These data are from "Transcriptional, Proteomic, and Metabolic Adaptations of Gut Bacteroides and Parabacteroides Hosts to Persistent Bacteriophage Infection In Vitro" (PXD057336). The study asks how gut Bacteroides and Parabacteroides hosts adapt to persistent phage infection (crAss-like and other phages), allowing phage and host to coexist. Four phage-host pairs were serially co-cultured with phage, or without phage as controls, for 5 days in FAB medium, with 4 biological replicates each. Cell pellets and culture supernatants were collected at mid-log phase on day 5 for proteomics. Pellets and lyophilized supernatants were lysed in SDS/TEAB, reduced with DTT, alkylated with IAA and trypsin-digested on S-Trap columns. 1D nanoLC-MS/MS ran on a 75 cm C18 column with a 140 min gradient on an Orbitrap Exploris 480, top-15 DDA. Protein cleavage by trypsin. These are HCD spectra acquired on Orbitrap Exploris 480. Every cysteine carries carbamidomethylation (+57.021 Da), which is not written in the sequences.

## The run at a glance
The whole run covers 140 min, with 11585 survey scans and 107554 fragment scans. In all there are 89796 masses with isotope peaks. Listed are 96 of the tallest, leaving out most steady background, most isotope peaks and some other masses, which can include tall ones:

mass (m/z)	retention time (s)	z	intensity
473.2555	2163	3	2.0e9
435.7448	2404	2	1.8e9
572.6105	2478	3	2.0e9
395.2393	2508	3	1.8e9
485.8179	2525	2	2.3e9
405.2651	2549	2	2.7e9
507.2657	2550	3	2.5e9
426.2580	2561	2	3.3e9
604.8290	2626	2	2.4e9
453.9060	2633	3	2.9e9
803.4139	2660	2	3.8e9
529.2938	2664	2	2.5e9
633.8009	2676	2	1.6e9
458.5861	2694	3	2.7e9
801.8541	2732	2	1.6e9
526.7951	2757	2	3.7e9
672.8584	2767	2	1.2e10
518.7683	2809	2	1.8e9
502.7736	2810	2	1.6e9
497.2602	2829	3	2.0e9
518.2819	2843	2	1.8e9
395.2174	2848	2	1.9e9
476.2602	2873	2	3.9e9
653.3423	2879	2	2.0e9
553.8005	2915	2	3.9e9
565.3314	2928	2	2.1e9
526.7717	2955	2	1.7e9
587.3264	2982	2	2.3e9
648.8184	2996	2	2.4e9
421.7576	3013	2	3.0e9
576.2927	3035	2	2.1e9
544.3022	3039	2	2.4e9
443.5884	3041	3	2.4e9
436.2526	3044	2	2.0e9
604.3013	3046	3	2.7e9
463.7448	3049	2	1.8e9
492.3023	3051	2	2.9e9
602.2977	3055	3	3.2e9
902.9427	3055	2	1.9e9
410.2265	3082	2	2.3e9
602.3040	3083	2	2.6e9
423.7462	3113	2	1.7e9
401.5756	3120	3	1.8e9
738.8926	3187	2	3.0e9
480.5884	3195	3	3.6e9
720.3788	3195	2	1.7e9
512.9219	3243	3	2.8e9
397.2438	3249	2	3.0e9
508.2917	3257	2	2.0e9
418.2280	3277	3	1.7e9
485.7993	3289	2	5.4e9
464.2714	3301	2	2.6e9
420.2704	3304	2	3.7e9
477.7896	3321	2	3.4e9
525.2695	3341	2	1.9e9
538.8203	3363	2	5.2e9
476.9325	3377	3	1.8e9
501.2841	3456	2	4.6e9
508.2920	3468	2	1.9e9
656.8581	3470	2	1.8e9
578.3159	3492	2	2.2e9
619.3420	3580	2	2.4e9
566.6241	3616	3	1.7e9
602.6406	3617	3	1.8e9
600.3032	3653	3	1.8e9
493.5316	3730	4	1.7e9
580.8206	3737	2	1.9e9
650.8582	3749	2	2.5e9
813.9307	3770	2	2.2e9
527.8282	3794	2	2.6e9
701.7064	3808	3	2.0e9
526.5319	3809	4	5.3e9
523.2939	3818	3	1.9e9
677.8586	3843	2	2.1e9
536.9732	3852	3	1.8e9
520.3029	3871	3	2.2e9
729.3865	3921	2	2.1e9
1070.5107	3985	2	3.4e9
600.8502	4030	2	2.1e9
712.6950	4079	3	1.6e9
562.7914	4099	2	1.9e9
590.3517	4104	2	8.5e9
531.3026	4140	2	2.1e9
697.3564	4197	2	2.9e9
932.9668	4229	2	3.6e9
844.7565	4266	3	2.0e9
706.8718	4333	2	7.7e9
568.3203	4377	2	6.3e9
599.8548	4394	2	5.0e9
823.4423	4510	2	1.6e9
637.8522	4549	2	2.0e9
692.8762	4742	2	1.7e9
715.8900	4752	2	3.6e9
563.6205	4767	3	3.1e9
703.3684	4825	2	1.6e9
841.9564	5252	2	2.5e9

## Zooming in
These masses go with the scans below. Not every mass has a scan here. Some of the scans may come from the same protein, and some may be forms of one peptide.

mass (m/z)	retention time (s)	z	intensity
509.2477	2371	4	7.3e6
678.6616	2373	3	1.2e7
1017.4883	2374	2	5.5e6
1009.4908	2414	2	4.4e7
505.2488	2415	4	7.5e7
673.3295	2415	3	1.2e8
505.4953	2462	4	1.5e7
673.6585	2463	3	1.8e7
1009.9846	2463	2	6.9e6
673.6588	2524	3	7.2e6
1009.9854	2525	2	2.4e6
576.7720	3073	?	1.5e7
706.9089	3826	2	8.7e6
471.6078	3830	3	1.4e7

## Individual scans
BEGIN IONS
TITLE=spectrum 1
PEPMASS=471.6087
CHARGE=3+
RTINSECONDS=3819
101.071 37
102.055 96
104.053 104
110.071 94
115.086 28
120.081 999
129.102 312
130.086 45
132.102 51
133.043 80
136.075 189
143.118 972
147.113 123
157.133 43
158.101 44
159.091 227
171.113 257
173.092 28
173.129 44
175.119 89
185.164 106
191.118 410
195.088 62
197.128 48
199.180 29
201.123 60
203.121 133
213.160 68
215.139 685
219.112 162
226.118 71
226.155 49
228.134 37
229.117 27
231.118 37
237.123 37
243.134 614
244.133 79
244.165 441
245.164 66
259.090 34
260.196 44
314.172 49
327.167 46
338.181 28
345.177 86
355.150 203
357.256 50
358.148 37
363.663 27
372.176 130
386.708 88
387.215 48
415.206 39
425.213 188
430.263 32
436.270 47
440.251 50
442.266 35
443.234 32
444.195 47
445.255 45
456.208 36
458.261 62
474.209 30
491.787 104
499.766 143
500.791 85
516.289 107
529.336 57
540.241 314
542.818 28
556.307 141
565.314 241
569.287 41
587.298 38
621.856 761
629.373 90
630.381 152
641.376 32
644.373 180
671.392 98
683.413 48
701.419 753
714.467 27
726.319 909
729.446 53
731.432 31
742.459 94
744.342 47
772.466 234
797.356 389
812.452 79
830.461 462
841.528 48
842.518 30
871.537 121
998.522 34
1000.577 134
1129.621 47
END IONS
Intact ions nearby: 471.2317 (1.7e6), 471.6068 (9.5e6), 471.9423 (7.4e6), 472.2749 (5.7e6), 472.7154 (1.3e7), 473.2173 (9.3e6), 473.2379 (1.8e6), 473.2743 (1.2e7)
Best match: AVLEEVKGRADLL (50%) / AVLEEVKGRADLI (50%)
The I/L forms fit the peaks equally well.
Source protein: Elongation factor G (fusA, Q8A474, Bacteroides thetaiotaomicron)
Marked peaks (top candidate): 102.055 (imm E), 132.102 (y1), 143.118 (a2), 171.113 (b2), 372.176 (LEE internal), 436.270 (y8 2+), 491.787 (b9 2+), 500.791 (y9 2+), 556.307 (y10-H2O 2+), 565.314 (y10 2+), 621.856 (y11 2+), 644.373 (y6), 671.392 (y12 2+), 772.466 (y7), 871.537 (y8), 1000.577 (y9), 1129.621 (y10)
Probably mixed in: MVVDKVILAAQAR, charge 3, m/z 471.95; its peaks: 175.119 (y1), 231.118 (b2), 445.255 (y4), 516.289 (y5), 629.373 (y6), 742.459 (y7), 841.528 (y8)

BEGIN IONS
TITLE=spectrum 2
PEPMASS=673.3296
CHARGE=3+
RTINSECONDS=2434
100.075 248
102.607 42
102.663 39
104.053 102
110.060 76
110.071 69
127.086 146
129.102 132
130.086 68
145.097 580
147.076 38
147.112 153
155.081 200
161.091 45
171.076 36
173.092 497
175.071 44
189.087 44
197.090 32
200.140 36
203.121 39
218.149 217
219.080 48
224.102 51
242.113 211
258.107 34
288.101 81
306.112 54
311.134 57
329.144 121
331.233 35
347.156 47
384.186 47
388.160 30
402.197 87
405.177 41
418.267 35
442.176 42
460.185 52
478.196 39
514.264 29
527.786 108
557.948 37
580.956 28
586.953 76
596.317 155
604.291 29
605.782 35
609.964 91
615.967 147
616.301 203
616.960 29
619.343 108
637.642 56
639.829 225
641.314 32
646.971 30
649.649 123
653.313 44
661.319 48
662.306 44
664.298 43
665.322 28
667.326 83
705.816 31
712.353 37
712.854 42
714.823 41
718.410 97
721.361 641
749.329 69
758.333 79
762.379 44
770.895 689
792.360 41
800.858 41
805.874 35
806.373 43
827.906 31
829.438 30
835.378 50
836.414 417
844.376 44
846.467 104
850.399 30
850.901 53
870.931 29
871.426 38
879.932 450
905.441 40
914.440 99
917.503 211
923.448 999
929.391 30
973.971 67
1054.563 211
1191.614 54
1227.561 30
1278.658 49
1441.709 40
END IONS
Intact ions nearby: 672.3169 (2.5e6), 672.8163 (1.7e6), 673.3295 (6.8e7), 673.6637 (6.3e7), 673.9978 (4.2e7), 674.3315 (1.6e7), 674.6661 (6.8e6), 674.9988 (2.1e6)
Best match: ATSSMVYSHHAQVSNSIAK (99%)
Source protein: Elongation factor G (fusA, Q8A474, Bacteroides thetaiotaomicron)
Marked peaks: 104.053 (imm M), 110.071 (imm H), 129.102 (y1-H2O), 130.086 (y1-NH3), 145.097 (a2), 147.076 (SS-CO internal), 147.112 (y1), 155.081 (b2-H2O), 161.091 (TS-CO internal), 171.076 (TS-H2O internal), 173.092 (b2), 175.071 (SS internal), 189.087 (TS internal), 200.140 (y2-H2O), 218.149 (y2), 219.080 (SM internal), 242.113 (b3-H2O), 288.101 (SSM-H2O internal), 306.112 (SSM internal), 329.144 (b4-H2O), 331.233 (y3), 347.156 (b4), 388.160 (YSH internal), 402.197 (SNSI internal), 405.177 (SSMV internal), 418.267 (y4), 460.185 (b5-H2O), 478.196 (b5), 527.786 (y10 2+), 586.953 (y16 3+), 596.317 (y11 2+), 615.967 (y17 3+), 616.301 (y17 3+ isotope), 619.343 (y6), 639.829 (y12 2+), 649.649 (y18 3+), 667.326 (precursor-H2O 3+), 712.353 (y13-H2O 2+), 712.854 (y13-NH3 2+), 718.410 (y7), 721.361 (y13 2+), 762.379 (y14-NH3 2+), 770.895 (y14 2+), 800.858 (b15 2+), 827.906 (y15-NH3 2+), 829.438 (y8-NH3), 835.378 (b16-H2O 2+), 836.414 (y15 2+), 844.376 (b16 2+), 846.467 (y8), 870.931 (y16-H2O 2+), 871.426 (y16-NH3 2+), 879.932 (y16 2+), 914.440 (y17-H2O 2+), 917.503 (y9), 923.448 (y17 2+), 973.971 (y18 2+), 1054.563 (y10), 1191.614 (y11), 1278.658 (y12), 1441.709 (y13)

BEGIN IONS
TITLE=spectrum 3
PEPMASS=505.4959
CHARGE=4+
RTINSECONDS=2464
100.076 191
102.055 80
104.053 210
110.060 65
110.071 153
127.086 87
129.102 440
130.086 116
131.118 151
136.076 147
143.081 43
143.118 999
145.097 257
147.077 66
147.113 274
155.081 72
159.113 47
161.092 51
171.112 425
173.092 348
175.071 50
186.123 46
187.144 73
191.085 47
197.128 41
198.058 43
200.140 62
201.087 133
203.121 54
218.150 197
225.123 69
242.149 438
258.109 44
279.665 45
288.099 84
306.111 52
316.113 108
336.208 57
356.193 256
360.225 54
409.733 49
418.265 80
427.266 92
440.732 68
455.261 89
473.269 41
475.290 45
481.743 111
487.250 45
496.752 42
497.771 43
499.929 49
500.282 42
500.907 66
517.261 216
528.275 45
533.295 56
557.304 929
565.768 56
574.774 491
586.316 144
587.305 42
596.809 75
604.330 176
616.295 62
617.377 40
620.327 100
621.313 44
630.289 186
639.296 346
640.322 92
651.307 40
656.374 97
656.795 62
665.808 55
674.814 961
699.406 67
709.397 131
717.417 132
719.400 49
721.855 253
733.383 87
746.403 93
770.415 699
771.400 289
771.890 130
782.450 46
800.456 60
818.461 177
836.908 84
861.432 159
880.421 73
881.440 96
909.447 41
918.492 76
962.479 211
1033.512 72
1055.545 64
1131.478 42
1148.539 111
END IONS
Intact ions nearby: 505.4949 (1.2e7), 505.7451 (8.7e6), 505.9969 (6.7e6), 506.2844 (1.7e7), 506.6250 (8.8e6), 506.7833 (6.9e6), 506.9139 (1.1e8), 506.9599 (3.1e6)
Compared with scan 2, the neutral mass is about 0.99 Da heavier. Recurring here: scan 2's b2, y1, y2 and y4. Moved by the same mass, divided by the ion's charge: scan 2's y6 to 620.327, y7 to 719.400, y9 to 918.492, y10 to 1055.545, y10 2+ to 528.275.
Best match: ATSSMVYSHHAQVSN[+0.9840]SIAK (98%)
Source protein: Elongation factor G (fusA, Q8A474, Bacteroides thetaiotaomicron)
Marked peaks: 104.053 (imm M), 110.071 (imm H), 129.102 (y1-H2O), 130.086 (y1-NH3), 136.076 (imm Y), 145.097 (a2), 147.113 (y1), 155.081 (b2-H2O), 173.092 (b2), 200.140 (y2-H2O), 218.150 (y2), 288.099 (SSM-H2O internal), 306.111 (SSM internal), 418.265 (y4), 528.275 (y10 2+), 533.295 (y5), 596.809 (y11 2+), 616.295 (y17 3+), 620.327 (y6), 640.322 (y12 2+), 719.400 (y7), 721.855 (y13 2+), 836.908 (y15 2+), 880.421 (y16 2+), 918.492 (y9), 1055.545 (y10)

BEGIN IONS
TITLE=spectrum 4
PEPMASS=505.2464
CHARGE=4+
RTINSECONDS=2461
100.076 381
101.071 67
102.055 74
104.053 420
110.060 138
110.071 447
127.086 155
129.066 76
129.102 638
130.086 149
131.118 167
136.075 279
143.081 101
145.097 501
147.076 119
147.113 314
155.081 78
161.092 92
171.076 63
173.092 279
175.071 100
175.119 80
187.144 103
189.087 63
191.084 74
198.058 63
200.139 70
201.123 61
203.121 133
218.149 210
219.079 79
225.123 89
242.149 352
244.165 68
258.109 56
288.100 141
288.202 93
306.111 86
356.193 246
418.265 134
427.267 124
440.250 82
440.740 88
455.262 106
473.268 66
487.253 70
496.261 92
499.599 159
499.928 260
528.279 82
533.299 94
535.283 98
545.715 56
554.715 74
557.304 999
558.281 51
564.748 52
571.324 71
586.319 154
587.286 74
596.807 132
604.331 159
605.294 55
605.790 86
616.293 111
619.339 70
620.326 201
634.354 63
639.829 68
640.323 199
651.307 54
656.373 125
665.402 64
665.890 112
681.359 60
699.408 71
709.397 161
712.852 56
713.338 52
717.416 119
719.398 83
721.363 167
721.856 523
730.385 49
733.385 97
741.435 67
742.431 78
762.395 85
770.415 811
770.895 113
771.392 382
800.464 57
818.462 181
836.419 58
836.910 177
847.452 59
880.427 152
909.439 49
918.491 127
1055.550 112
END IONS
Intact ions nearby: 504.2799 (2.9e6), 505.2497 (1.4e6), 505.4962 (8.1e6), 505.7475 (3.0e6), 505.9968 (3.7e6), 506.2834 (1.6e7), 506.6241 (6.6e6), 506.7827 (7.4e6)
The same neutral mass as scan 2, in a different charge state and at about the same time. Recurring here: scan 2's y1, y2, y4, y6, y12 2+, y13 2+, y14 2+ and y15 2+.
Best match: ATSSMVYSHHAQVSNSIAK (99%)
Source protein: Elongation factor G (fusA, Q8A474, Bacteroides thetaiotaomicron)
Marked peaks: 101.071 (imm Q), 104.053 (imm M), 110.071 (imm H), 129.102 (y1-H2O), 130.086 (y1-NH3), 136.075 (imm Y), 145.097 (a2), 147.113 (y1), 155.081 (b2-H2O), 173.092 (b2), 200.139 (y2-H2O), 201.123 (y2-NH3), 218.149 (y2), 288.100 (SSM-H2O internal), 306.111 (SSM internal), 418.265 (y4), 619.339 (y6), 639.829 (y12 2+), 712.852 (y13-NH3 2+), 721.363 (y13 2+), 770.895 (y14 2+), 836.419 (y15 2+)

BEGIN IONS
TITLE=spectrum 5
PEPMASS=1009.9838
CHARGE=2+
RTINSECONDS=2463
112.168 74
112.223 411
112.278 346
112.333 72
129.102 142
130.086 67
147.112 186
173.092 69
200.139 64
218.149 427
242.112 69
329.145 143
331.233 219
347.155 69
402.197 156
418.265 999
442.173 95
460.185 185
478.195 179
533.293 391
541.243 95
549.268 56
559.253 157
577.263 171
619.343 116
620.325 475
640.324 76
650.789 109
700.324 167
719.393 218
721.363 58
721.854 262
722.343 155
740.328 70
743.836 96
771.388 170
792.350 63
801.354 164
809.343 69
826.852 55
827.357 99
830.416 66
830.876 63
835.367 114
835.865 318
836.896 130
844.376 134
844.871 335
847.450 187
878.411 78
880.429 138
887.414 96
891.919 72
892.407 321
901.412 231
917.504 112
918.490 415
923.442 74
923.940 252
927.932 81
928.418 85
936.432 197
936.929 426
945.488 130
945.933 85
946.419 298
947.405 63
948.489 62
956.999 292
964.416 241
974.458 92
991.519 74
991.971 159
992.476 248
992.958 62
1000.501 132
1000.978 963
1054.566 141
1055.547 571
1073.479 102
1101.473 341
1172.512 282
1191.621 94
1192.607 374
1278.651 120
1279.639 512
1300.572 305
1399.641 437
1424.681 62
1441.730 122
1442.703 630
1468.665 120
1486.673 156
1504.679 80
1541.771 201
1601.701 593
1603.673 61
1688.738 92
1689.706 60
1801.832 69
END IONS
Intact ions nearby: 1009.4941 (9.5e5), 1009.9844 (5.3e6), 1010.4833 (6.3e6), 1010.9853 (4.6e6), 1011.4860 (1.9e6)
Same neutral mass as scan 3, at another charge and at about the same time. Recurring here: that scan's y5, y6, y7, y9, y10, y12 2+, y13 2+ and y16 2+.
Best match: ATSSMVYSHHAQVSN[+0.9840]SIAK (99%)
Source protein: Elongation factor G (fusA, Q8A474, Bacteroides thetaiotaomicron)
Marked peaks: 129.102 (y1-H2O), 130.086 (y1-NH3), 147.112 (y1), 173.092 (b2), 200.139 (y2-H2O), 218.149 (y2), 242.112 (b3-H2O), 329.145 (b4-H2O), 331.233 (y3), 347.155 (b4), 418.265 (y4), 460.185 (b5-H2O), 478.195 (b5), 533.293 (y5), 549.268 (a6), 559.253 (b6-H2O), 577.263 (b6), 620.325 (y6), 640.324 (y12 2+), 650.789 (b12 2+), 700.324 (b13 2+), 719.393 (y7), 721.854 (y13 2+), 740.328 (b7), 743.836 (b14 2+), 771.388 (y14 2+), 792.350 (b15-H2O 2+), 801.354 (b15 2+), 809.343 (b8-H2O), 827.357 (b8), 835.865 (b16-H2O 2+), 844.871 (b16 2+), 847.450 (y8), 880.429 (y16 2+), 892.407 (b17-H2O 2+), 901.412 (b17 2+), 918.490 (y9), 923.940 (y17 2+), 927.932 (b18-H2O 2+), 928.418 (b18-NH3 2+), 936.929 (b18 2+), 964.416 (b9), 974.458 (y18 2+), 1000.978 (precursor-H2O 2+), 1055.547 (y10), 1073.479 (a10), 1101.473 (b10), 1172.512 (b11), 1192.607 (y11), 1279.639 (y12), 1300.572 (b12), 1399.641 (b13), 1424.681 (y13-H2O), 1442.703 (y13), 1468.665 (b14-H2O), 1486.673 (b14), 1541.771 (y14), 1601.701 (b15), 1688.738 (b16)

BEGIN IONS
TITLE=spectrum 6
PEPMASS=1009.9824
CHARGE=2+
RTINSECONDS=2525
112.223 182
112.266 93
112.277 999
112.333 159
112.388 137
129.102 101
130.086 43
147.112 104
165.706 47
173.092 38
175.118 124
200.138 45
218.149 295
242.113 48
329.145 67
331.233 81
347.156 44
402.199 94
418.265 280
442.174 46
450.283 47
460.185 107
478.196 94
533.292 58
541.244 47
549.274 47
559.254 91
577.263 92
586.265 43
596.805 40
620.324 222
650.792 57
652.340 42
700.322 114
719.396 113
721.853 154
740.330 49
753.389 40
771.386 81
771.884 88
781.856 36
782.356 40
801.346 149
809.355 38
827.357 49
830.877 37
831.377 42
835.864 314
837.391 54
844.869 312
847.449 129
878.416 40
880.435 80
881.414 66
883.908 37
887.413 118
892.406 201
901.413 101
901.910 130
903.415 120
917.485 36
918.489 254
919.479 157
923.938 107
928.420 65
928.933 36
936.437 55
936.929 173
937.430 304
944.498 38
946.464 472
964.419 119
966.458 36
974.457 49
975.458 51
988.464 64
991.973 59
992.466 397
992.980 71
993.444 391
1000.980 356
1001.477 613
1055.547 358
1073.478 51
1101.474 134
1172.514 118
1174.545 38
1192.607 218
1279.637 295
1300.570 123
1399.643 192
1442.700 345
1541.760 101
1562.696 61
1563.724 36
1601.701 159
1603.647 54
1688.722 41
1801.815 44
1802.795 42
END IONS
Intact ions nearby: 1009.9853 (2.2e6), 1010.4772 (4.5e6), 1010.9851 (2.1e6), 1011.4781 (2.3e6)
The same precursor as scan 5. Shared peaks include that scan's y11, y12, y13, y13 2+, y14, y14 2+, y17 2+ and y18 2+.
Best match: ATSSMVYSHHAQVSN[+0.9840]SIAK (99%)
Source protein: Elongation factor G (fusA, Q8A474, Bacteroides thetaiotaomicron)
Marked peaks: 129.102 (y1-H2O), 130.086 (y1-NH3), 147.112 (y1), 173.092 (b2), 200.138 (y2-H2O), 218.149 (y2), 242.113 (b3-H2O), 329.145 (b4-H2O), 331.233 (y3), 347.156 (b4), 418.265 (y4), 460.185 (b5-H2O), 478.196 (b5), 533.292 (y5), 559.254 (b6-H2O), 577.263 (b6), 596.805 (y11 2+), 620.324 (y6), 650.792 (b12 2+), 700.322 (b13 2+), 719.396 (y7), 721.853 (y13 2+), 740.330 (b7), 771.386 (y14 2+), 771.884 (y14 2+ isotope), 801.346 (b15 2+), 809.355 (b8-H2O), 827.357 (b8), 835.864 (b16-H2O 2+), 844.869 (b16 2+), 847.449 (y8), 892.406 (b17-H2O 2+), 901.413 (b17 2+), 901.910 (b17 2+ isotope), 918.489 (y9), 923.938 (y17 2+), 928.420 (b18-NH3 2+), 936.929 (b18 2+), 937.430 (b18 2+ isotope), 964.419 (b9), 974.457 (y18 2+), 1000.980 (precursor-H2O 2+), 1001.477 (precursor-NH3 2+), 1055.547 (y10), 1073.478 (a10), 1101.474 (b10), 1172.514 (b11), 1192.607 (y11), 1279.637 (y12), 1300.570 (b12), 1399.643 (b13), 1442.700 (y13), 1541.760 (y14), 1601.701 (b15), 1688.722 (b16), 1801.815 (b17)

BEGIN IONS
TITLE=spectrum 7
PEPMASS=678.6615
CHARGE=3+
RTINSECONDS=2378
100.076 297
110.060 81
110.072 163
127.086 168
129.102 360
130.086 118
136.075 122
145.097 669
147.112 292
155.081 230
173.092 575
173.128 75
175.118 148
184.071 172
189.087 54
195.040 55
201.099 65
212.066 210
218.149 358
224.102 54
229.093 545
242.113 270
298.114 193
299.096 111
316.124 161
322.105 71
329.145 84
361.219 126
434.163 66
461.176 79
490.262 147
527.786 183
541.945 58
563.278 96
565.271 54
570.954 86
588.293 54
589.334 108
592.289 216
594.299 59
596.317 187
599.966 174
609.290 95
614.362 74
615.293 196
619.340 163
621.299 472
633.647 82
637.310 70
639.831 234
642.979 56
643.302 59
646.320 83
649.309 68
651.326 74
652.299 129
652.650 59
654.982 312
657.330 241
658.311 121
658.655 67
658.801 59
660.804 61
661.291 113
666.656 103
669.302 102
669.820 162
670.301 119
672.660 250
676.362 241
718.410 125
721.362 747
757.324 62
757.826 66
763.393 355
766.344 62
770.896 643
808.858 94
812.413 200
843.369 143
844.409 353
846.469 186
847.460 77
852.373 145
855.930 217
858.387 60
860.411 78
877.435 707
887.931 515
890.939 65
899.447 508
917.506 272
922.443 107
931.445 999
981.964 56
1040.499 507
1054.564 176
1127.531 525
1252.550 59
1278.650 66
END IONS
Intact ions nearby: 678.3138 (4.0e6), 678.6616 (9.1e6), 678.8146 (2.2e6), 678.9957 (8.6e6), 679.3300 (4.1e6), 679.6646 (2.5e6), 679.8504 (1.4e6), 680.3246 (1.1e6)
Against scan 2, this peptide measures about 16.00 Da heavier. Shared peaks include that scan's y9, y10, y10 2+, y11 2+, y12, y12 2+, y13 2+ and y14 2+. Moved by the same mass, divided by the ion's charge: that scan's b15 2+ to 808.858, b16 2+ to 852.373, y15 2+ to 844.409, y16 2+ to 887.931, y16 3+ to 592.289.
Best match: ATSSM[+15.9949]VYSHHAQVSNSIAK (99%)
Source protein: Elongation factor G (fusA, Q8A474, Bacteroides thetaiotaomicron)
Marked peaks: 110.072 (imm H), 129.102 (y1-H2O), 130.086 (y1-NH3), 136.075 (imm Y), 145.097 (a2), 147.112 (y1), 155.081 (b2-H2O), 173.092 (b2), 189.087 (TS internal), 218.149 (y2), 242.113 (b3-H2O), 322.105 (SSM[+15.9949] internal), 329.145 (b4-H2O), 527.786 (y10 2+), 592.289 (y16 3+), 596.317 (y11 2+), 619.340 (y6), 621.299 (y17 3+), 639.831 (y12 2+), 654.982 (y18 3+), 657.330 (precursor-CH4SO 3+), 672.660 (precursor-H2O 3+), 718.410 (y7), 721.362 (y13 2+), 770.896 (y14 2+), 808.858 (b15 2+), 812.413 (y15-CH4SO 2+), 844.409 (y15 2+), 846.469 (y8), 852.373 (b16 2+), 855.930 (y16-CH4SO 2+), 887.931 (y16 2+), 899.447 (y17-CH4SO 2+), 917.506 (y9), 922.443 (y17-H2O 2+), 931.445 (y17 2+), 981.964 (y18 2+), 1054.564 (y10), 1278.650 (y12)
Probably mixed in: NNSYNSSVESVR, charge 2, m/z 678.31; its peaks: 175.118 (y1), 229.093 (b2), 316.124 (b3), 361.219 (y3), 490.262 (y4), 676.362 (y6), 763.393 (y7), 877.435 (y8), 1040.499 (y9), 1127.531 (y10)

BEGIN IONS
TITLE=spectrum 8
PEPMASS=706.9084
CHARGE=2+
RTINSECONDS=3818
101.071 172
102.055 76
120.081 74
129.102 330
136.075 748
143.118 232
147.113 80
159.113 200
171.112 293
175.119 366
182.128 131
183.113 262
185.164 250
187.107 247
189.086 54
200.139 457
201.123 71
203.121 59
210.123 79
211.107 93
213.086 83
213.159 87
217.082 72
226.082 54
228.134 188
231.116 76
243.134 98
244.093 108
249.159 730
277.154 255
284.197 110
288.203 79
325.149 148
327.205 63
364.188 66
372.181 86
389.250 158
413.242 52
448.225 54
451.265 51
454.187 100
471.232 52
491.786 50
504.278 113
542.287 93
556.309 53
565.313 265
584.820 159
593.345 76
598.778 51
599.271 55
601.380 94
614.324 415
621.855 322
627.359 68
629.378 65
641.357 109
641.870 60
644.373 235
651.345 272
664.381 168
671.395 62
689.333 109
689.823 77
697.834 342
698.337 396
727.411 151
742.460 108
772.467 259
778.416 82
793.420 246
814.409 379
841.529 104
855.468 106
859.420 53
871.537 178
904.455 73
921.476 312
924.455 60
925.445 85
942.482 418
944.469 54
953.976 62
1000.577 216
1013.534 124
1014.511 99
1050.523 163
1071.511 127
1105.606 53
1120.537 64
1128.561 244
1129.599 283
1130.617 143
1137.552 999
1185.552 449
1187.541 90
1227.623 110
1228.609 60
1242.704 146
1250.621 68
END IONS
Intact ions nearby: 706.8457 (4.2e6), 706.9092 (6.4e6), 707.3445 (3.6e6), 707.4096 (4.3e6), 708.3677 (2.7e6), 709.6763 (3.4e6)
Best match: AVLEEVKGRADLL (50%) / AVLEEVKGRADLI (50%)
The I/L forms fit the peaks equally well.
Source protein: Elongation factor G (fusA, Q8A474, Bacteroides thetaiotaomicron)
Marked peaks (top candidate): 102.055 (imm E), 143.118 (a2), 171.112 (b2), 284.197 (b3), 413.242 (b4), 491.786 (b9 2+), 542.287 (b5), 556.309 (y10-H2O 2+), 565.313 (y10 2+), 584.820 (b11 2+), 621.855 (y11 2+), 641.357 (b6), 644.373 (y6), 671.395 (y12 2+), 772.467 (y7), 871.537 (y8), 1000.577 (y9), 1242.704 (y11)
Probably mixed in: QVNEQYFDTLR, charge 2, m/z 706.84; its peaks: 175.119 (y1), 228.134 (b2), 288.203 (y2), 389.250 (y3), 504.278 (y4), 651.345 (y5), 814.409 (y6), 1071.511 (y8), 1185.552 (y9)

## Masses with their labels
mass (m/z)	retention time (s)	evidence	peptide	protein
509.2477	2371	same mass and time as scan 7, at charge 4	ATSSM[+15.9949]VYSHHAQVSNSIAK	fusA
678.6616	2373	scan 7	ATSSM[+15.9949]VYSHHAQVSNSIAK	fusA
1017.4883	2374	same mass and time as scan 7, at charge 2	ATSSM[+15.9949]VYSHHAQVSNSIAK	fusA
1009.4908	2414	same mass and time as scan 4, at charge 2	ATSSMVYSHHAQVSNSIAK	fusA
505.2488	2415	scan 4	ATSSMVYSHHAQVSNSIAK	fusA
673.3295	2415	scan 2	ATSSMVYSHHAQVSNSIAK	fusA
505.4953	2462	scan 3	ATSSMVYSHHAQVSN[+0.9840]SIAK	fusA
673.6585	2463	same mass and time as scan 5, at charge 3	ATSSMVYSHHAQVSN[+0.9840]SIAK	fusA
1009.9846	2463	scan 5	ATSSMVYSHHAQVSN[+0.9840]SIAK	fusA
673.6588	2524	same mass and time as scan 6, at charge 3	ATSSMVYSHHAQVSN[+0.9840]SIAK	fusA
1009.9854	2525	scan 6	ATSSMVYSHHAQVSN[+0.9840]SIAK	fusA
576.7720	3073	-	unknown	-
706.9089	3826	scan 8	AVLEEVKGRADLL (I or L uncertain)	fusA
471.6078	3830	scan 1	AVLEEVKGRADLL (I or L uncertain)	fusA

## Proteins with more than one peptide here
- Scans 1, 2, 3, 4, 5, 6, 7 and 8: 2 peptides of Elongation factor G (fusA, Q8A474, Bacteroides thetaiotaomicron). These scans cover residues 674-705 of its 705 residues.